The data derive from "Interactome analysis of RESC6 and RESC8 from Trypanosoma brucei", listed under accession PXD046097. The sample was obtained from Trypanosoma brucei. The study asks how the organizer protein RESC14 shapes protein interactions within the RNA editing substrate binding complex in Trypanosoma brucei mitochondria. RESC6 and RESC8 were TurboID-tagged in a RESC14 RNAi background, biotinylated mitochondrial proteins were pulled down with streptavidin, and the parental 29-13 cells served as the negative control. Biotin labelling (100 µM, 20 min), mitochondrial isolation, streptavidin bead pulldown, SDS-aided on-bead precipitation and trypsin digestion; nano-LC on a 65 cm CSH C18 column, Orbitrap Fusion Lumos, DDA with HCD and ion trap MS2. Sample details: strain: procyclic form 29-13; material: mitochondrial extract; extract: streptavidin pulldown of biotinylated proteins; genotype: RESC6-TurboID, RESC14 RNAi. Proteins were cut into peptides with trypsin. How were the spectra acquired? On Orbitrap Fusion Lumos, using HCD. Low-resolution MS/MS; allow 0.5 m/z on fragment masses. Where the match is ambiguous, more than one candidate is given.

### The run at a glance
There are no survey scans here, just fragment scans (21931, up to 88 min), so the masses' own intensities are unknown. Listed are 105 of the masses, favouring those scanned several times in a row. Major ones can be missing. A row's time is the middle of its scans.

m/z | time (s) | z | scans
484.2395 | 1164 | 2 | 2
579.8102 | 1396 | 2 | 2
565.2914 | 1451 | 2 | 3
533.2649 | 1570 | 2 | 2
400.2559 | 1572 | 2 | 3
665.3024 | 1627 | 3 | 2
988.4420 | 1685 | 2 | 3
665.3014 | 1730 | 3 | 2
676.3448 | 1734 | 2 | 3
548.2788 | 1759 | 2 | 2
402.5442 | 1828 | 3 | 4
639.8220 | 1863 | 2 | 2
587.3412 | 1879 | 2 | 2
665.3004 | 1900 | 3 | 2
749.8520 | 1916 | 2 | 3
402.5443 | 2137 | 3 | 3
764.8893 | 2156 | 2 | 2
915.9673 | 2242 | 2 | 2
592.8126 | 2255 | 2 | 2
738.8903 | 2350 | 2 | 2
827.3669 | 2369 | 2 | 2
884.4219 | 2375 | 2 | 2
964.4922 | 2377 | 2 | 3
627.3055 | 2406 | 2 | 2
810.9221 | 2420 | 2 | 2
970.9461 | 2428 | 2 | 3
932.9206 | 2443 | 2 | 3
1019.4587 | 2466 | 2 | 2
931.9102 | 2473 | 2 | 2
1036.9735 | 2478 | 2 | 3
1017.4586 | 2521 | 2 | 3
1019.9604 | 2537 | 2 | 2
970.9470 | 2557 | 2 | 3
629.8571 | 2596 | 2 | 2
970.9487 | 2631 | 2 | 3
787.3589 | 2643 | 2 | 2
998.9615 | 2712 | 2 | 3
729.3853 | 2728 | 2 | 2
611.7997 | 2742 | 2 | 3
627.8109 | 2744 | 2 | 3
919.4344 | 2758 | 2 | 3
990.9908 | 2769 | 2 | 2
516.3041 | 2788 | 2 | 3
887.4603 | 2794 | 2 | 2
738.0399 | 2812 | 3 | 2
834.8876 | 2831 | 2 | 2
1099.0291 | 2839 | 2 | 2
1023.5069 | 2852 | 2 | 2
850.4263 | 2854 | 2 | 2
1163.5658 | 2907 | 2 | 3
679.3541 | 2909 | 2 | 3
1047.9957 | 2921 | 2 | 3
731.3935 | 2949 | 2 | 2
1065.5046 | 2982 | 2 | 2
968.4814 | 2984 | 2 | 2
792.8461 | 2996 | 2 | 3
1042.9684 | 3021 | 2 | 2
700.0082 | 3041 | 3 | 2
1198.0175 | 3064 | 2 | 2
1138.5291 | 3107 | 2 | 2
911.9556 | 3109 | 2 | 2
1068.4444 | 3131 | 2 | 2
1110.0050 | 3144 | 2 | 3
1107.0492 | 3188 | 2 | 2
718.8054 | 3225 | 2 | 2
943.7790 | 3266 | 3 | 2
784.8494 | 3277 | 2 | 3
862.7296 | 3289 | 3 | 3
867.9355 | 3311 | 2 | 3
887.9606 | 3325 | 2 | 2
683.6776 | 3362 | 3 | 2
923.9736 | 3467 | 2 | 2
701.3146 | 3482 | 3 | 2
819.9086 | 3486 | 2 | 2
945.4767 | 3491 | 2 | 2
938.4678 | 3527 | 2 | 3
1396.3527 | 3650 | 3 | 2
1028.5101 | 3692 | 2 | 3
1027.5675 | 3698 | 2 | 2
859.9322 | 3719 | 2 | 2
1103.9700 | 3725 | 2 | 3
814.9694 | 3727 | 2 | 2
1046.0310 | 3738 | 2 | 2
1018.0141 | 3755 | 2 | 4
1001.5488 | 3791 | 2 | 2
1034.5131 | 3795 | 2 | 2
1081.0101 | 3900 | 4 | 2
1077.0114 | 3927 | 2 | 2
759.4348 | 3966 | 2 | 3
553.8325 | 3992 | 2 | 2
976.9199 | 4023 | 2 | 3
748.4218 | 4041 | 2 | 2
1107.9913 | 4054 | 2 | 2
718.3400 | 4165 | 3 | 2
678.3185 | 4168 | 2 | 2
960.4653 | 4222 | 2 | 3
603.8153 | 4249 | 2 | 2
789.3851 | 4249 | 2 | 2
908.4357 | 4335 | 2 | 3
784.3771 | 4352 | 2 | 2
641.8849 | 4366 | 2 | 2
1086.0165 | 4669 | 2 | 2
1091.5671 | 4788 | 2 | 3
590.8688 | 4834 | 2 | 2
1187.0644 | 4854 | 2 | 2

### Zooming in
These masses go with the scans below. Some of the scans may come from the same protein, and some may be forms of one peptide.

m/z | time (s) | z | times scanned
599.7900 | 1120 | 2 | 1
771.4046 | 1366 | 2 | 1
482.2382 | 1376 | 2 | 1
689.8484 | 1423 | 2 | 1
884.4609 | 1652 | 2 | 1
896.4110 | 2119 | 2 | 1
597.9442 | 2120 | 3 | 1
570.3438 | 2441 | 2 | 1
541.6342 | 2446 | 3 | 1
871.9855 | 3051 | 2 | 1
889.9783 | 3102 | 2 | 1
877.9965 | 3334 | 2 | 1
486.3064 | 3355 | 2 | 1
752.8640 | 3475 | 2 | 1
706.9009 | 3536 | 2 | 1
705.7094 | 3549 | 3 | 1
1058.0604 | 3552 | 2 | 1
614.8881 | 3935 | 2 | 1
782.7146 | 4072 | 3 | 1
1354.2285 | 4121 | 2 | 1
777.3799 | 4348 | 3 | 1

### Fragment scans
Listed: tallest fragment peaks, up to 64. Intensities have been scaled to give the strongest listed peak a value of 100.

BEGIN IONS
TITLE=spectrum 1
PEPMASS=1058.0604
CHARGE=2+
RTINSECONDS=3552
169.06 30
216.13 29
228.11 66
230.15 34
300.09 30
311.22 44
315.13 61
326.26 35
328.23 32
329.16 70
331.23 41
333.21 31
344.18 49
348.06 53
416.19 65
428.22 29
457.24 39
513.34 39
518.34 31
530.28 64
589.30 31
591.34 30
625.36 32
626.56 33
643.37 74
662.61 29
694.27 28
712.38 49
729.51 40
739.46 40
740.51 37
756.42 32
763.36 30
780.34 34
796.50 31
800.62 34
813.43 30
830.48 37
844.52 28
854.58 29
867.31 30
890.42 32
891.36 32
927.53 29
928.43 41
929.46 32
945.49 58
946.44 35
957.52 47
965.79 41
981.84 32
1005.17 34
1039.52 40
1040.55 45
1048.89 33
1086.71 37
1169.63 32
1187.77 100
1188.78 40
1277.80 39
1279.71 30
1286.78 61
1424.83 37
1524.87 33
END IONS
Likeliest peptide: AIENYTHVTELDALVLSAR
Confidence: near certain
Peaks accounted for: y3 at 333.21 | y7 at 729.51 | y8 at 844.52 | y9 at 957.52 | y10 at 1086.71 | y11 at 1187.77 | y12 at 1286.78 | y14 at 1524.87 | b4 at 428.22 | b5 at 591.34 | b8 at 928.43 | b12 2+ at 694.27 | y2-H2O at 228.11 | p-H2O 2+ at 1048.89 | y11 isotope at 1188.78

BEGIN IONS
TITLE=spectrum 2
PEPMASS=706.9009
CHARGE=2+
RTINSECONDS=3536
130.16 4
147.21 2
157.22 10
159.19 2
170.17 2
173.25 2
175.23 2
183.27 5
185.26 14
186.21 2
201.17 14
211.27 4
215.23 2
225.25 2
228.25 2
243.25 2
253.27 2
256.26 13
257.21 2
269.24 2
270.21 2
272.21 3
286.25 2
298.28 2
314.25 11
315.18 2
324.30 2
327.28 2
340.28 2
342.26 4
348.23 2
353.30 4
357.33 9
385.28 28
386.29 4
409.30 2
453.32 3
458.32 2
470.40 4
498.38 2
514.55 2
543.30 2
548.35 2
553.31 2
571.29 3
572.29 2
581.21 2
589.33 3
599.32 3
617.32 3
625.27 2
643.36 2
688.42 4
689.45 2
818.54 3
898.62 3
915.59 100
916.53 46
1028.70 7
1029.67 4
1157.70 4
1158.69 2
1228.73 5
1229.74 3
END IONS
Likeliest peptide: AIAEIPLPTQFGR
Confidence: near certain
Peaks accounted for: y1 at 175.23 | y6 2+ at 353.30 | y7 at 818.54 | y8 at 915.59 | y8 2+ at 458.32 | y9 at 1028.70 | y10 at 1157.70 | y11 at 1228.73 | b2 at 185.26 | b3 at 256.26 | b4 at 385.28 | b5 at 498.38 | y6-NH3 at 688.42 | y8-NH3 at 898.62 | a3 at 228.25 | a4 at 357.33 | a5 at 470.40 | a2 or y1-H2O at 157.22 | b4 isotope at 386.29 | y6-NH3 isotope at 689.45 | y8 isotope at 916.53 | y9 isotope at 1029.67 | y10 isotope at 1158.69 | y11 isotope at 1229.74

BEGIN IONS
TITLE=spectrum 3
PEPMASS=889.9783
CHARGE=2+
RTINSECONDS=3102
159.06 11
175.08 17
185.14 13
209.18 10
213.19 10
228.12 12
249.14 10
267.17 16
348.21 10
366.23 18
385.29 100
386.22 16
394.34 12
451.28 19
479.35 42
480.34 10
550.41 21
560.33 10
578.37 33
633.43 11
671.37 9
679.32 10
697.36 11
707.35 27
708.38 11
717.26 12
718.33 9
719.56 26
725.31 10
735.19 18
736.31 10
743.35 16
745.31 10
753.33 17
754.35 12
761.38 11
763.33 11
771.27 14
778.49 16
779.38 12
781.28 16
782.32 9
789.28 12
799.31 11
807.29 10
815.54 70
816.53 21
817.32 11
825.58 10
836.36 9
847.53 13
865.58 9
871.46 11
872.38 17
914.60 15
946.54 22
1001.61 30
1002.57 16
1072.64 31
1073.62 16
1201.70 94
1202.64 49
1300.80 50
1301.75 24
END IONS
Likeliest peptide: LVEHVEASVPAFDPLR
Confidence: near certain
Peaks accounted for: y1 at 175.08 | y3 at 385.29 | y7 at 815.54 | y8 at 914.60 | y9 at 1001.61 | y10 at 1072.64 | y11 at 1201.70 | y12 at 1300.80 | y13 2+ at 719.56 | b2 at 213.19 | b4 at 479.35 | b5 at 578.37 | b6 at 707.35 | b7 at 778.49 | b8 at 865.58 | b5-H2O at 560.33 | b8-H2O at 847.53 | b9-H2O at 946.54 | a2 at 185.14 | a4 at 451.28 | a5 at 550.41 | y3 isotope at 386.22 | b4 isotope at 480.34 | b6 isotope at 708.38 | y7 isotope at 816.53 | y9 isotope at 1002.57 | y10 isotope at 1073.62 | y11 isotope at 1202.64 | y12 isotope at 1301.75

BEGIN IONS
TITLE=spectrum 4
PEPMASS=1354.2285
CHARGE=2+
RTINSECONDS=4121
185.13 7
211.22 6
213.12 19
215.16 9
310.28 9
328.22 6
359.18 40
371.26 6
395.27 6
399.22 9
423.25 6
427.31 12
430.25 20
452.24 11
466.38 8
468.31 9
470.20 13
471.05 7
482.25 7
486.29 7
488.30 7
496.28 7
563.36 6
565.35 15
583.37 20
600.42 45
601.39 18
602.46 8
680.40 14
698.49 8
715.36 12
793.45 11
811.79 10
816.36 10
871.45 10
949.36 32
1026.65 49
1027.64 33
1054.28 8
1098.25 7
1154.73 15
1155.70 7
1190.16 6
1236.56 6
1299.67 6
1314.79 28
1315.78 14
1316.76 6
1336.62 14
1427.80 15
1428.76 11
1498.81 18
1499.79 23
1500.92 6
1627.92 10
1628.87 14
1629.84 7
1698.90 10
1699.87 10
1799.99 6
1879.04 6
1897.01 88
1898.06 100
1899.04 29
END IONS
Likeliest peptide: VLLTSSPIPTAEALC(+57.02)QPLTDGLAPSR
Confidence: near certain
Peaks accounted for: y3 at 359.18 | y4 at 430.25 | y6 at 600.42 | y7 at 715.36 | y8 at 816.36 | y10 at 1026.65 | y11 at 1154.73 | y12 at 1314.79 | y13 at 1427.80 | y14 at 1498.81 | y15 at 1627.92 | y16 at 1698.90 | y17 at 1799.99 | y18 at 1897.01 | y18 2+ at 949.36 | y20 2+ at 1054.28 | b2 at 213.12 | b4 at 427.31 | b6 at 601.39 | b7 at 698.49 | y18-H2O at 1879.04 | b5-H2O at 496.28 | b7-H2O at 680.40 | b8-H2O at 793.45 | a2 at 185.13 | a4 at 399.22 | a5 at 486.29 | b6-H2O or y6-NH3 at 583.37 | b6 isotope at 602.46 | y10 isotope at 1027.64 | y11 isotope at 1155.70 | y12 isotope at 1315.78 | y13 isotope at 1428.76 | y16 isotope at 1699.87 | y18 isotope at 1898.06

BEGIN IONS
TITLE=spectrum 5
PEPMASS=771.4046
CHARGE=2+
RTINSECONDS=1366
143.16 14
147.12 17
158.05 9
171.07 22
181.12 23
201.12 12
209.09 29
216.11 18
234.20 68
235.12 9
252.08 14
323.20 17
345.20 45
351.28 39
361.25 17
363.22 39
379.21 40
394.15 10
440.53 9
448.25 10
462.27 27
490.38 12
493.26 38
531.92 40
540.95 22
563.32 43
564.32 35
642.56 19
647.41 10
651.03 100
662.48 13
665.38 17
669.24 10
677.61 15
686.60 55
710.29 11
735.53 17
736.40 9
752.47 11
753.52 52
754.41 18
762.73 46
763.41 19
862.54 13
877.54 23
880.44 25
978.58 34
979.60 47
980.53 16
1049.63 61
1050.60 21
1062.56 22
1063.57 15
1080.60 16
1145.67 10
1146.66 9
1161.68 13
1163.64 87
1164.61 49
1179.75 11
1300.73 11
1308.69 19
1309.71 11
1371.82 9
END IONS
Likeliest peptide: AVAHNATSQVTVESK
Confidence: near certain
Peaks accounted for: y1 at 147.12 | y2 at 234.20 | y3 at 363.22 | y4 at 462.27 | y5 at 563.32 | y6 at 662.48 | y8 at 877.54 | y9 at 978.58 | y10 at 1049.63 | y11 at 1163.64 | y12 at 1300.73 | y12 2+ at 651.03 | y13 at 1371.82 | y13 2+ at 686.60 | b2 at 171.07 | b4 at 379.21 | b5 at 493.26 | b7 at 665.38 | b8 at 752.47 | b9 at 880.44 | b10 at 979.60 | b11 at 1080.60 | b11 2+ at 540.95 | b12 at 1179.75 | b13 at 1308.69 | y2-H2O at 216.11 | y3-H2O at 345.20 | b4-H2O at 361.25 | b7-H2O at 647.41 | b9-H2O at 862.54 | b11-H2O at 1062.56 | b12-H2O at 1161.68 | a2 at 143.16 | a4 at 351.28 | p-H2O 2+ at 762.73 | b10 isotope at 980.53 | y10 isotope at 1050.60 | y11 isotope at 1164.61 | b13 isotope at 1309.71

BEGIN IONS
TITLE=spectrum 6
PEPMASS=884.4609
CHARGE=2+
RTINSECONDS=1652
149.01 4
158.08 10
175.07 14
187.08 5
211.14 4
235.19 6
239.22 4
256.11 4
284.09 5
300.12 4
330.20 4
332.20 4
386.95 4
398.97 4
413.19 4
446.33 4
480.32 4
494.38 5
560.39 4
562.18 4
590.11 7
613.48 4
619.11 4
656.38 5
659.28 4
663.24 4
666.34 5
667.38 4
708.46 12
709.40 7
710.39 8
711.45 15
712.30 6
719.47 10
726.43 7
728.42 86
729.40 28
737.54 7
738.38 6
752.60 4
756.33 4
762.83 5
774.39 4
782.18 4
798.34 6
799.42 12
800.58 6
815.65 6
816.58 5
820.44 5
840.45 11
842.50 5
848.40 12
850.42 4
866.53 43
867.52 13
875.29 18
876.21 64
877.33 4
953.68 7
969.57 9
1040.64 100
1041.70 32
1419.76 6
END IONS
Likeliest peptide: RVQSAADAPGPQGALSSR
Confidence: very likely
Peaks accounted for: y1 at 175.07 | y8 at 815.65 | y10 at 969.57 | y11 at 1040.64 | b2 at 256.11 | b6 at 613.48 | b7 at 728.42 | b8 at 799.42 | b10 at 953.68 | b15 at 1419.76 | y1-NH3 at 158.08 | y3-NH3 at 332.20 | b2-NH3 at 239.22 | b7-H2O at 710.39 | b7-NH3 at 711.45 | p-H2O 2+ at 875.29 | b7-NH3 isotope at 712.30 | b7 isotope at 729.40 | b8 isotope at 800.58 | y11 isotope at 1041.70

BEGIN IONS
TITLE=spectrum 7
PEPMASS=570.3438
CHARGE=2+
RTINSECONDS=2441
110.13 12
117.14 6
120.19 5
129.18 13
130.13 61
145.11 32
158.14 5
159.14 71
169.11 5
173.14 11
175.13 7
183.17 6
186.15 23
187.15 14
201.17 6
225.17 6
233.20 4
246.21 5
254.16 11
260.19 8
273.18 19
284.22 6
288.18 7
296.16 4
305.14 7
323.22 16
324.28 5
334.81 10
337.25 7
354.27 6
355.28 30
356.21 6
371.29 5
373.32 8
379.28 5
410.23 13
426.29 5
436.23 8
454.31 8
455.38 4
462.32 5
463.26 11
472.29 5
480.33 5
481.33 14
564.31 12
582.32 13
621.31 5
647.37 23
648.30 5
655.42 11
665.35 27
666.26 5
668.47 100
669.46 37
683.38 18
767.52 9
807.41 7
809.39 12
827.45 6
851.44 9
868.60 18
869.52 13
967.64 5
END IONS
Likeliest peptide: ATVTVPVTPVR
Confidence: near certain
Peaks accounted for: y1 at 175.13 | y3 at 371.29 | y6 at 668.47 | y6 2+ at 334.81 | y7 at 767.52 | y8 at 868.60 | y9 at 967.64 | b2 at 173.14 | b4 at 373.32 | y1-NH3 at 158.14 | y3-NH3 at 354.27 | b3-H2O at 254.16 | b4-H2O at 355.28 | a2 at 145.11 | b4-H2O isotope at 356.21 | y6 isotope at 669.46

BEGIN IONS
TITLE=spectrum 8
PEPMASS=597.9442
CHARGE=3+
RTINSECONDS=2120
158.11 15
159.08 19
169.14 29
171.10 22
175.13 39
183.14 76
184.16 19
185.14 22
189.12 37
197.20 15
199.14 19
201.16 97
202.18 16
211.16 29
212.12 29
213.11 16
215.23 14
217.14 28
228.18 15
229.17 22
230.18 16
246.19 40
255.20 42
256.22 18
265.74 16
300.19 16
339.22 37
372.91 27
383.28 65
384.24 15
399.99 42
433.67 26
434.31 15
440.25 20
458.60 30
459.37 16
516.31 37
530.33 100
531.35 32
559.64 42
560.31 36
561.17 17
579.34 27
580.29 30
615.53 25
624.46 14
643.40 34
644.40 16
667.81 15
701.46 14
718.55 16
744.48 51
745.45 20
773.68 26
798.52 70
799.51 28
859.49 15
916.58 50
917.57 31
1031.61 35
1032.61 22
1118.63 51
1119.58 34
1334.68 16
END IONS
Likeliest peptide: EVQTSESDGDTLFHAR
Confidence: near certain
Peaks accounted for: y1 at 175.13 | y2 at 246.19 | y3 at 383.28 | y4 at 530.33 | y4 2+ at 265.74 | y5 at 643.40 | y6 at 744.48 | y6 2+ at 372.91 | y7 at 859.49 | y8 at 916.58 | y9 at 1031.61 | y9 2+ at 516.31 | y10 at 1118.63 | y10 2+ at 559.64 | y11 2+ at 624.46 | y12 at 1334.68 | y12 2+ at 667.81 | y13 2+ at 718.55 | b2 at 229.17 | y1-NH3 at 158.11 | y2-H2O at 228.18 | y11-H2O 2+ at 615.53 | b2-H2O at 211.16 | b3-H2O at 339.22 | b4-H2O at 440.25 | a2 at 201.16 | y8 2+ or b9-H2O 2+ at 458.60 | y3 isotope at 384.24 | y4 isotope at 531.35 | y5 isotope at 644.40 | y6 isotope at 745.45 | y8 isotope at 917.57 | y9 isotope at 1032.61 | y10 isotope at 1119.58

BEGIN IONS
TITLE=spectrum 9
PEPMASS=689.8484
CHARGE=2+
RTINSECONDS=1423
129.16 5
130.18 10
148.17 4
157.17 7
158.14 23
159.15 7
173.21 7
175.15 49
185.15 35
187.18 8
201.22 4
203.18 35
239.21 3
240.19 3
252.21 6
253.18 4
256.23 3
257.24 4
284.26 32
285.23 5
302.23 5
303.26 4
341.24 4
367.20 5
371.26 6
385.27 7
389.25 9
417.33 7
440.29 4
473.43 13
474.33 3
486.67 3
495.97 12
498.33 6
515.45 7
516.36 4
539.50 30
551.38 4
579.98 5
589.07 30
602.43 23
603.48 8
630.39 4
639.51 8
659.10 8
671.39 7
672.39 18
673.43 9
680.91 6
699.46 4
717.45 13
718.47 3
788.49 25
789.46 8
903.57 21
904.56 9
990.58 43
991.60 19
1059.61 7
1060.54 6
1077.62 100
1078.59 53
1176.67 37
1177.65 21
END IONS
Likeliest peptide: TTVSSDADEGLKR
Confidence: near certain
Peaks accounted for: y2 at 303.26 | y4 at 473.43 | y5 at 602.43 | y6 at 717.45 | y7 at 788.49 | y8 at 903.57 | y9 at 990.58 | y9 2+ at 495.97 | y10 at 1077.62 | y10 2+ at 539.50 | y11 at 1176.67 | y11 2+ at 589.07 | y12 2+ at 639.51 | b2 at 203.18 | b3 at 302.23 | b4 at 389.25 | y1-H2O at 157.17 | y1-NH3 at 158.14 | y6-H2O at 699.46 | y10-H2O at 1059.61 | b2-H2O at 185.15 | b3-H2O at 284.26 | b4-H2O at 371.26 | y1 or a2 at 175.15 | p-H2O 2+ at 680.91 | y4 isotope at 474.33 | y5 isotope at 603.48 | y6 isotope at 718.47 | y7 isotope at 789.46 | y8 isotope at 904.56 | y9 isotope at 991.60 | y10 isotope at 1078.59 | y11 isotope at 1177.65

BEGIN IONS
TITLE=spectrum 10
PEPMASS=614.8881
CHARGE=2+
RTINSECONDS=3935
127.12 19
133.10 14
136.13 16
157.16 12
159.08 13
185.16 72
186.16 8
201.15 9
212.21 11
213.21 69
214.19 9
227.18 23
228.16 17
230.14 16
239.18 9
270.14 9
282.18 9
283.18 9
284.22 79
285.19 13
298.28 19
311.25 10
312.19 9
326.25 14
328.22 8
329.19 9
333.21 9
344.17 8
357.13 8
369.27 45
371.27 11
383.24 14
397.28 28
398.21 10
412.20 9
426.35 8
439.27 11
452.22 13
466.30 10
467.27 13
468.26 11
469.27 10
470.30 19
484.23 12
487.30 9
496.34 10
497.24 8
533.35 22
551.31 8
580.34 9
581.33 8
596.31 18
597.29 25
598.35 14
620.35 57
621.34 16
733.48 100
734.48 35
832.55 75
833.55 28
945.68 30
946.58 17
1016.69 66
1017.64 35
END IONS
Likeliest peptide: VLALVLSSLTGR
Confidence: near certain
Peaks accounted for: y3 at 333.21 | y5 at 533.35 | y6 at 620.35 | y7 at 733.48 | y8 at 832.55 | y9 at 945.68 | y10 at 1016.69 | b2 at 213.21 | b3 at 284.22 | b4 at 397.28 | b5 at 496.34 | y1-H2O at 157.16 | a2 at 185.16 | b4 isotope at 398.21 | y6 isotope at 621.34 | y7 isotope at 734.48 | y8 isotope at 833.55 | y9 isotope at 946.58 | y10 isotope at 1017.64

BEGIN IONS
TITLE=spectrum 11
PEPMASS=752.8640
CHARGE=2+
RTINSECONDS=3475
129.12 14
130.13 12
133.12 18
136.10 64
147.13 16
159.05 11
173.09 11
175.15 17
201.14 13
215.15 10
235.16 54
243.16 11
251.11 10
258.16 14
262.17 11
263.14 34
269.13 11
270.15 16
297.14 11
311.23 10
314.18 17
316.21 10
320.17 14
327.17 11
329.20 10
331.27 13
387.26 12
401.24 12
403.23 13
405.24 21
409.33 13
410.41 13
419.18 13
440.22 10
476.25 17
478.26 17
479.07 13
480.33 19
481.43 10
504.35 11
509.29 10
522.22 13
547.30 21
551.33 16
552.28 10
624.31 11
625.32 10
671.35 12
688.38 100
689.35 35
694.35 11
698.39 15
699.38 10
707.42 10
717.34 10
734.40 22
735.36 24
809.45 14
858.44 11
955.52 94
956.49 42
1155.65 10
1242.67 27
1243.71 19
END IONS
Likeliest peptide: VYSSLPC(+57.02)FAAFDK
Confidence: near certain
Peaks accounted for: y1 at 147.13 | y2 at 262.17 | y3 at 409.33 | y4 at 480.33 | y5 at 551.33 | y6 at 698.39 | y7 at 858.44 | y8 at 955.52 | y8 2+ at 478.26 | y10 at 1155.65 | y11 at 1242.67 | b2 at 263.14 | y1-H2O at 129.12 | b4-H2O at 419.18 | a2 at 235.16 | imm Y at 136.10 | y8 isotope at 956.49

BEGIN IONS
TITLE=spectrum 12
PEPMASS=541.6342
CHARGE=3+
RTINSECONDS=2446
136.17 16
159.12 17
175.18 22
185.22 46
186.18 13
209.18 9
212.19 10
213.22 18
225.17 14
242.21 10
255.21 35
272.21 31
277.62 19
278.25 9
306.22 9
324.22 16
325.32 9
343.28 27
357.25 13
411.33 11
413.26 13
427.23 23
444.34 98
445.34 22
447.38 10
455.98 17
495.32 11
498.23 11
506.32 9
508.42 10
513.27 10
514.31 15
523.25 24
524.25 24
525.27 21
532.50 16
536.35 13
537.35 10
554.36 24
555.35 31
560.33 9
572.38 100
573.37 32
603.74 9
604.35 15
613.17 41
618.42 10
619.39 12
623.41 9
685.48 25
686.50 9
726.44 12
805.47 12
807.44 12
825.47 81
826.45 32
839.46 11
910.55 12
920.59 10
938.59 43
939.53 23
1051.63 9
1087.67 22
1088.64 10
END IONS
Likeliest peptide: LVSVHSSDILQTAPR
Confidence: near certain
Peaks accounted for: y1 at 175.18 | y2 at 272.21 | y3 at 343.28 | y4 at 444.34 | y5 at 572.38 | y6 at 685.48 | y10 at 1087.67 | y11 2+ at 613.17 | b2 at 213.22 | b5 at 536.35 | b6 at 623.41 | b8 at 825.47 | b8 2+ at 413.26 | b9 at 938.59 | b10 at 1051.63 | y2-NH3 at 255.21 | y5-H2O at 554.36 | y5-NH3 at 555.35 | b8-H2O at 807.44 | b9-H2O at 920.59 | a2 at 185.22 | a5 at 508.42 | y4 isotope at 445.34 | y5 isotope at 573.37 | y6 isotope at 686.50 | b8 isotope at 826.45 | b9 isotope at 939.53 | y10 isotope at 1088.64

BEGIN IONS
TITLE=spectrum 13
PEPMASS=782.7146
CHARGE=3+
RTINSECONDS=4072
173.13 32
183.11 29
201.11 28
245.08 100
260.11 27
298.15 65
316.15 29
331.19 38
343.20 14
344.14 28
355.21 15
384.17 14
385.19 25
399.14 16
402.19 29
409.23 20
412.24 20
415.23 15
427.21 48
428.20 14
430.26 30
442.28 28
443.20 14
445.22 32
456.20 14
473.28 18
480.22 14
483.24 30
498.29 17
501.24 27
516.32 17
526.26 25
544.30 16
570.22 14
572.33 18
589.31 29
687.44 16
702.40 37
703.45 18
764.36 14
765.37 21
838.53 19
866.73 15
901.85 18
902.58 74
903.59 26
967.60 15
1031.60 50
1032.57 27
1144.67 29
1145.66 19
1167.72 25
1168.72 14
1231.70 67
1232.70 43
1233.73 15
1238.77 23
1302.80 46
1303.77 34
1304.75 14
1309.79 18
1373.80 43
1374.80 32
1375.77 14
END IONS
Likeliest peptide: EADEVASGDVAASLESLLM(+15.99)SHAK
Confidence: near certain
Peaks accounted for: y3 at 355.21 | y4 at 442.28 | y5 at 589.31 | y8 at 902.58 | y9 at 1031.60 | y10 at 1144.67 | y11 at 1231.70 | y12 at 1302.80 | y13 at 1373.80 | y13 2+ at 687.44 | y17 2+ at 866.73 | b2 at 201.11 | b3 at 316.15 | b4 at 445.22 | b5 at 544.30 | b2-H2O at 183.11 | b3-H2O at 298.15 | b4-H2O at 427.21 | b5-H2O at 526.26 | a2 at 173.13 | a5 or y9 2+ at 516.32 | y6 or b7 at 702.40 | b4-H2O isotope at 428.20 | y8 isotope at 903.59 | y9 isotope at 1032.57 | y10 isotope at 1145.66 | y11 isotope at 1232.70 | y12 isotope at 1303.77 | y13 isotope at 1374.80

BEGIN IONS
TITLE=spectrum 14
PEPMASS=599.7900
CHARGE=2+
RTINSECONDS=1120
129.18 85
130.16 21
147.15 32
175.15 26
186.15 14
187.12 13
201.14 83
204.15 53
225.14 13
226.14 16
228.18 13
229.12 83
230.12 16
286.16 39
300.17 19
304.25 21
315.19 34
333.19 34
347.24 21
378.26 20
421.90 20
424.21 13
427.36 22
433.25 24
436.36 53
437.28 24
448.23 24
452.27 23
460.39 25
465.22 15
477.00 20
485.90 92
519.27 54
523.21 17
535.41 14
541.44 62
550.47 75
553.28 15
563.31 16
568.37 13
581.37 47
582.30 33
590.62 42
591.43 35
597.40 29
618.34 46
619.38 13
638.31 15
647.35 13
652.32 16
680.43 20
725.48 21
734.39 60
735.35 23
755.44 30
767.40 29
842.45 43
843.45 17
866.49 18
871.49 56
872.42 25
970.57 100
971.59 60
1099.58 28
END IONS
Likeliest peptide: VEGASHVADEGK
Confidence: near certain
Peaks accounted for: y1 at 147.15 | y2 at 204.15 | y3 at 333.19 | y4 at 448.23 | y5 at 519.27 | y6 at 618.34 | y7 at 755.44 | y7 2+ at 378.26 | y8 at 842.45 | y8 2+ at 421.90 | y10 at 970.57 | y10 2+ at 485.90 | y11 at 1099.58 | y11 2+ at 550.47 | b2 at 229.12 | b3 at 286.16 | b6 at 581.37 | b7 at 680.43 | b9 at 866.49 | y1-H2O at 129.18 | y2-H2O at 186.15 | b6-H2O at 563.31 | a2 at 201.14 | a6 at 553.28 | a7 at 652.32 | p-H2O 2+ at 590.62 | y6 isotope at 619.38 | y8 isotope at 843.45 | y10 isotope at 971.59

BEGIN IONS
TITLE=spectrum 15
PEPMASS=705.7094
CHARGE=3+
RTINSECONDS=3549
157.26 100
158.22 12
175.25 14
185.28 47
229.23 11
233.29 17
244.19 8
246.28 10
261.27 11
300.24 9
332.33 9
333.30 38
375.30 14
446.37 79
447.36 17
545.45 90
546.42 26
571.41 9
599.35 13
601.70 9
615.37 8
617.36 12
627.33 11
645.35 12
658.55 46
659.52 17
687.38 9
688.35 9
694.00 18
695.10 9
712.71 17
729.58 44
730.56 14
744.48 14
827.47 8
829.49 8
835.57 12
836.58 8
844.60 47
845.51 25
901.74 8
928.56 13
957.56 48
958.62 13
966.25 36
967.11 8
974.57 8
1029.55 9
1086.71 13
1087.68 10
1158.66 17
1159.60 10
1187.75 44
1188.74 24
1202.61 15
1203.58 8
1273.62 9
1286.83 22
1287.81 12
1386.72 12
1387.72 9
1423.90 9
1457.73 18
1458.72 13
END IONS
Same neutral mass as scan 1, in a different charge state and at about the same time. Recurring here: scan 1's b8, b12 2+, y3, y7, y8, y10, y11 and y12.
Likeliest peptide: AIENYTHVTELDALVLSAR
Confidence: near certain
Peaks accounted for: y1 at 175.25 | y2 at 246.28 | y3 at 333.30 | y4 at 446.37 | y5 at 545.45 | y6 at 658.55 | y7 at 729.58 | y8 at 844.60 | y10 at 1086.71 | y11 at 1187.75 | y12 at 1286.83 | y13 at 1423.90 | y13 2+ at 712.71 | y16 2+ at 901.74 | y16 3+ at 601.70 | y17 2+ at 966.25 | b2 at 185.28 | b7 at 829.49 | b8 at 928.56 | b9 at 1029.55 | b10 at 1158.66 | b12 at 1386.72 | b12 2+ at 694.00 | b13 at 1457.73 | y2-NH3 at 229.23 | a2 at 157.26 | b15 2+ or y15-H2O 2+ at 835.57 | y4 isotope at 447.36 | y5 isotope at 546.42 | y6 isotope at 659.52 | y7 isotope at 730.56 | y8 isotope at 845.51 | y10 isotope at 1087.68 | b10 isotope at 1159.60 | y11 isotope at 1188.74 | y12 isotope at 1287.81 | b12 isotope at 1387.72 | b13 isotope at 1458.72

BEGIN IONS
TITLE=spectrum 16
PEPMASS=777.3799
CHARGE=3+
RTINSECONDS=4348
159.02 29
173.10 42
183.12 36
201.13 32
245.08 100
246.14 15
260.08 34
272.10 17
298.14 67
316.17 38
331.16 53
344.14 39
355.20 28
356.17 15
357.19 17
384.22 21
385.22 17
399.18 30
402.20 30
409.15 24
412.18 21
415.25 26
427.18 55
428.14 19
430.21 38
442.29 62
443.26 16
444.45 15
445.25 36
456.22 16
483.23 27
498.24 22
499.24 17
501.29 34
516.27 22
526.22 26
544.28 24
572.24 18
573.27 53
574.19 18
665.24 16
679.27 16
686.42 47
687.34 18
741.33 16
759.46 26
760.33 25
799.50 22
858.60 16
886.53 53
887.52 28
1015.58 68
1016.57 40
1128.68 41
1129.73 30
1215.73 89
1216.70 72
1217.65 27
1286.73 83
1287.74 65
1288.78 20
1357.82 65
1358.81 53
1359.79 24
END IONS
Against scan 13, this peptide measures about 16.00 Da lighter. Recurring here: scan 13's b2, b3, b4, b5, y3 and y4. Moved by the same mass: scan 13's y5 to 573.27, y8 to 886.53, y9 to 1015.58, y10 to 1128.68, y11 to 1215.73.
Likeliest peptide: EADEVASGDVAASLESLLMSHAK
Confidence: near certain
Peaks accounted for: y3 at 355.20 | y4 at 442.29 | y5 at 573.27 | y6 at 686.42 | y7 at 799.50 | y8 at 886.53 | y9 at 1015.58 | y10 at 1128.68 | y11 at 1215.73 | y12 at 1286.73 | y13 at 1357.82 | y13 2+ at 679.27 | y17 2+ at 858.60 | b2 at 201.13 | b3 at 316.17 | b4 at 445.25 | b5 at 544.28 | b8 at 759.46 | b2-H2O at 183.12 | b3-H2O at 298.14 | b4-H2O at 427.18 | b5-H2O at 526.22 | b8-H2O at 741.33 | a2 at 173.10 | a5 at 516.27 | b4-H2O isotope at 428.14 | y4 isotope at 443.26 | y5 isotope at 574.19 | y6 isotope at 687.34 | y8 isotope at 887.52 | y9 isotope at 1016.57 | y10 isotope at 1129.73 | y11 isotope at 1216.70 | y12 isotope at 1287.74 | y13 isotope at 1358.81

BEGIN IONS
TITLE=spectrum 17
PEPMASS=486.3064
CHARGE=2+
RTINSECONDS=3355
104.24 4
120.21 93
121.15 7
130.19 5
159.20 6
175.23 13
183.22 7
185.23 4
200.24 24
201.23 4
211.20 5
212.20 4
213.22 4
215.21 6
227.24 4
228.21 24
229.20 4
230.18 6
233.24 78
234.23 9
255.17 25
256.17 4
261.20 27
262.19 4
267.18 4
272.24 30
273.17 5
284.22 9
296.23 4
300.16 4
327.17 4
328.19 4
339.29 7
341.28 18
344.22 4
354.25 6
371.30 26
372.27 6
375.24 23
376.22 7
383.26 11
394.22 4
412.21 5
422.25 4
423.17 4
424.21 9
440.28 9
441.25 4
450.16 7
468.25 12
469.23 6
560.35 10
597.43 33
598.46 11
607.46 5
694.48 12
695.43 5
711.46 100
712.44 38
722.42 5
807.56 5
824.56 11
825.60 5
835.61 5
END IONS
Likeliest peptide: FLNIIVPR
Confidence: very likely
Peaks accounted for: y1 at 175.23 | y2 at 272.24 | y3 at 371.30 | y5 at 597.43 | y6 at 711.46 | y7 at 824.56 | b2 at 261.20 | b3 at 375.24 | y2-NH3 at 255.17 | y3-NH3 at 354.25 | y6-NH3 at 694.48 | y7-NH3 at 807.56 | a2 at 233.24 | y3 isotope at 372.27 | b3 isotope at 376.22 | y5 isotope at 598.46 | y6-NH3 isotope at 695.43 | y6 isotope at 712.44 | y7 isotope at 825.60

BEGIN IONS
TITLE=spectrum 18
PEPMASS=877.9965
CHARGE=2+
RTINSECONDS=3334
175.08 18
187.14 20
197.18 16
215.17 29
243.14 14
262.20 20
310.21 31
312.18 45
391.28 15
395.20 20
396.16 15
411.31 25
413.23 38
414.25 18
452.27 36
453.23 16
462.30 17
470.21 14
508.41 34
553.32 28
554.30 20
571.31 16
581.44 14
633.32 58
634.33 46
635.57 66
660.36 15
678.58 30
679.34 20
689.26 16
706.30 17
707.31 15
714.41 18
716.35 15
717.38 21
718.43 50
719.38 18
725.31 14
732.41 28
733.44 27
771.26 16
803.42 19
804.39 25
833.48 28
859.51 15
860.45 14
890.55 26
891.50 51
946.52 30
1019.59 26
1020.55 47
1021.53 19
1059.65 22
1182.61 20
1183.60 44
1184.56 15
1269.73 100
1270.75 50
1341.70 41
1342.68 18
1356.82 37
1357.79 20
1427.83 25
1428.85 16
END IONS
Likeliest peptide: LTLASPLLLDHGSVYR
Confidence: near certain
Peaks accounted for: y1 at 175.08 | y5 at 581.44 | y6 at 718.43 | y7 at 833.48 | y8 at 946.52 | y9 at 1059.65 | y11 at 1269.73 | y11 2+ at 635.57 | y12 at 1356.82 | y13 at 1427.83 | y13 2+ at 714.41 | y14 2+ at 771.26 | b2 at 215.17 | b2-H2O at 197.18 | b3-H2O at 310.21 | b10-H2O at 1019.59 | a2 at 187.14 | y6 isotope at 719.38 | y11 isotope at 1270.75 | y12 isotope at 1357.79 | y13 isotope at 1428.85

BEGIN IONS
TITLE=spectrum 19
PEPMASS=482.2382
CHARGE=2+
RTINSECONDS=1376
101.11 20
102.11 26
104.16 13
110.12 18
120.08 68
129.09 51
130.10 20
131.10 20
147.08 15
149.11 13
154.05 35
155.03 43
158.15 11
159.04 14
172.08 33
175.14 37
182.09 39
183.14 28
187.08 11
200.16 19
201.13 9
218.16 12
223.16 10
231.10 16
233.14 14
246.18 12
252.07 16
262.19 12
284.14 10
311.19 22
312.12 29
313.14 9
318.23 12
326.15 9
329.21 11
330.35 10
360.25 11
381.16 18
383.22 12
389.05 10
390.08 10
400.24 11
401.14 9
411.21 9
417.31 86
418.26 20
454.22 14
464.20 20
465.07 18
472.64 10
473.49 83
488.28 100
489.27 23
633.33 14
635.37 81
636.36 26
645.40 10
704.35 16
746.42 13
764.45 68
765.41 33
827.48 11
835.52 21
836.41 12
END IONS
Likeliest peptide: QAEFAGNAR
Confidence: near certain
Peaks accounted for: y1 at 175.14 | y2 at 246.18 | y3 at 360.25 | y4 at 417.31 | y5 at 488.28 | y6 at 635.37 | y6 2+ at 318.23 | y7 at 764.45 | y8 at 835.52 | b2 at 200.16 | b3 at 329.21 | y1-NH3 at 158.15 | y4-NH3 at 400.24 | y7-H2O at 746.42 | b2-H2O at 182.09 | b3-H2O at 311.19 | b3-NH3 at 312.12 | a1 at 101.11 | a2 at 172.08 | p-H2O 2+ at 473.49 | imm F at 120.08 | y5 isotope at 489.27 | y6 isotope at 636.36 | y7 isotope at 765.41 | y8 isotope at 836.41

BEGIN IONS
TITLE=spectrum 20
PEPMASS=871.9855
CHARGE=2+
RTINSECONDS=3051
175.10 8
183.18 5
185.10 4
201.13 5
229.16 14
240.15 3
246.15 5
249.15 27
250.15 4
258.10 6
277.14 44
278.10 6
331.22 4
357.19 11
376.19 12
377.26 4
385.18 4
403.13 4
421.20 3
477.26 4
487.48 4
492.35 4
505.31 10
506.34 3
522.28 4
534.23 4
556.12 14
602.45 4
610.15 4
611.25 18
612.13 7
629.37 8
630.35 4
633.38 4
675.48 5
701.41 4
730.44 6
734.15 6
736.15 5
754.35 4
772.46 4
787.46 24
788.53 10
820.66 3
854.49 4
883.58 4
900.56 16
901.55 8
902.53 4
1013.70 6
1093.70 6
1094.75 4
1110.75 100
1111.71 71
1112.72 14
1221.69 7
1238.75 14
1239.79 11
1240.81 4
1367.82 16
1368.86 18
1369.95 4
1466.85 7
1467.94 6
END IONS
Likeliest peptide: YLVEQPILGTHFVAR
Confidence: near certain
Peaks accounted for: y1 at 175.10 | y2 at 246.15 | y4 at 492.35 | y5 at 629.37 | y7 at 787.46 | y8 at 900.56 | y10 at 1110.75 | y10 2+ at 556.12 | y11 at 1238.75 | y12 at 1367.82 | y13 at 1466.85 | y13 2+ at 734.15 | b2 at 277.14 | b3 at 376.19 | b4 at 505.31 | b5 at 633.38 | y2-NH3 at 229.16 | y8-NH3 at 883.58 | y10-NH3 at 1093.70 | y11-NH3 at 1221.69 | a2 at 249.15 | a4 at 477.26 | b3 isotope at 377.26 | b4 isotope at 506.34 | y5 isotope at 630.35 | y7 isotope at 788.53 | y8 isotope at 901.55 | y10-NH3 isotope at 1094.75 | y10 isotope at 1111.71 | y11 isotope at 1239.79 | y13 isotope at 1467.94

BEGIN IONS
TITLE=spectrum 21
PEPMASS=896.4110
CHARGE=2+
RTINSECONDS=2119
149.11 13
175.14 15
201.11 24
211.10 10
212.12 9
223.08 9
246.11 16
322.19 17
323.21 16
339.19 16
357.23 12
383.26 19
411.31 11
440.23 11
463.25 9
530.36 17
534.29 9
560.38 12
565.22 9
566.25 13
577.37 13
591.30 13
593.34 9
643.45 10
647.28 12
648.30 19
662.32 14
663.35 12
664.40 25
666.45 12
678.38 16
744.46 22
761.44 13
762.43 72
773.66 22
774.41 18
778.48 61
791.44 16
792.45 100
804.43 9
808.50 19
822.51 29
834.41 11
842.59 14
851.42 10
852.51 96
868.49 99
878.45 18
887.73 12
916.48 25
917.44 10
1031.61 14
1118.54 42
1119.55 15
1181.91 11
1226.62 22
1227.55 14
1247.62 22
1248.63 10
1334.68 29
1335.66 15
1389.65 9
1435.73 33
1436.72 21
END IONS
The same neutral mass as scan 8, at another charge and at about the same time. The peaks in common include that scan's y3, y4, y5, y6, y8, y9, y10 and y12.
Likeliest peptide: EVQTSESDGDTLFHAR
Confidence: near certain
Peaks accounted for: y1 at 175.14 | y2 at 246.11 | y3 at 383.26 | y4 at 530.36 | y5 at 643.45 | y6 at 744.46 | y8 at 916.48 | y9 at 1031.61 | y10 at 1118.54 | y11 at 1247.62 | y12 at 1334.68 | y13 at 1435.73 | b3 at 357.23 | b7 at 761.44 | b2-H2O at 211.10 | b3-H2O at 339.19 | b4-H2O at 440.23 | a2 at 201.11 | p-H2O 2+ at 887.73 | y8 isotope at 917.44 | y10 isotope at 1119.55 | y11 isotope at 1248.63 | y12 isotope at 1335.66 | y13 isotope at 1436.72

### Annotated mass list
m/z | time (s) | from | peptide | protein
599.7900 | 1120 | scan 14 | VEGASHVADEGK | Tb03.26J7.370
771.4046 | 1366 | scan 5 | AVAHNATSQVTVESK | Tb03.26J7.370
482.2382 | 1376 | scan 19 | QAEFAGNAR | Tb03.26J7.370
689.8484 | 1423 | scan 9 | TTVSSDADEGLKR | Tb03.26J7.370
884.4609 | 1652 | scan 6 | RVQSAADAPGPQGALSSR | Tb03.26J7.370
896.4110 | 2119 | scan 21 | EVQTSESDGDTLFHAR | Tb03.26J7.370
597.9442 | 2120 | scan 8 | EVQTSESDGDTLFHAR | Tb03.26J7.370
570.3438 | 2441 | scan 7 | ATVTVPVTPVR | Tb03.26J7.370
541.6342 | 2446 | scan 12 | LVSVHSSDILQTAPR | Tb03.26J7.370
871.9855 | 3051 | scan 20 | YLVEQPILGTHFVAR | Tb03.26J7.370
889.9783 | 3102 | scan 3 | LVEHVEASVPAFDPLR | Tb03.26J7.370
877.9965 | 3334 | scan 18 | LTLASPLLLDHGSVYR | Tb03.26J7.370
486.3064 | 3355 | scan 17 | FLNIIVPR | Tb03.26J7.370
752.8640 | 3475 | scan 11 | VYSSLPC(+57.02)FAAFDK | Tb03.26J7.370
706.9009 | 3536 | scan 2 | AIAEIPLPTQFGR | Tb03.26J7.370
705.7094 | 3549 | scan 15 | AIENYTHVTELDALVLSAR | Tb03.26J7.370
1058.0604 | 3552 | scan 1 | AIENYTHVTELDALVLSAR | Tb03.26J7.370
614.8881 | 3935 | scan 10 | VLALVLSSLTGR | Tb03.26J7.370
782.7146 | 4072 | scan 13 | EADEVASGDVAASLESLLM(+15.99)SHAK | Tb03.26J7.370
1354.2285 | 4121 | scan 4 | VLLTSSPIPTAEALC(+57.02)QPLTDGLAPSR | Tb03.26J7.370
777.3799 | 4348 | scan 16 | EADEVASGDVAASLESLLMSHAK | Tb03.26J7.370

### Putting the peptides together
- Scans 1, 2, 3, 4, 5, 6, 7, 8, 9, 10, 11, 12, 13, 14, 15, 16, 17, 18, 19, 20 and 21: 18 peptides of REH2 DRSM domain-containing protein (Tb03.26J7.370, Q580M1). These scans cover residues 156-173, 181-196, 313-328, 474-515, 551-561, 755-767, 929-943, 976-988, 1026-1034, 1173-1187, 1343-1354, 1505-1516, 1552-1559, 1563-1604, 1626-1640 and 1686-1698 of its 1809 residues.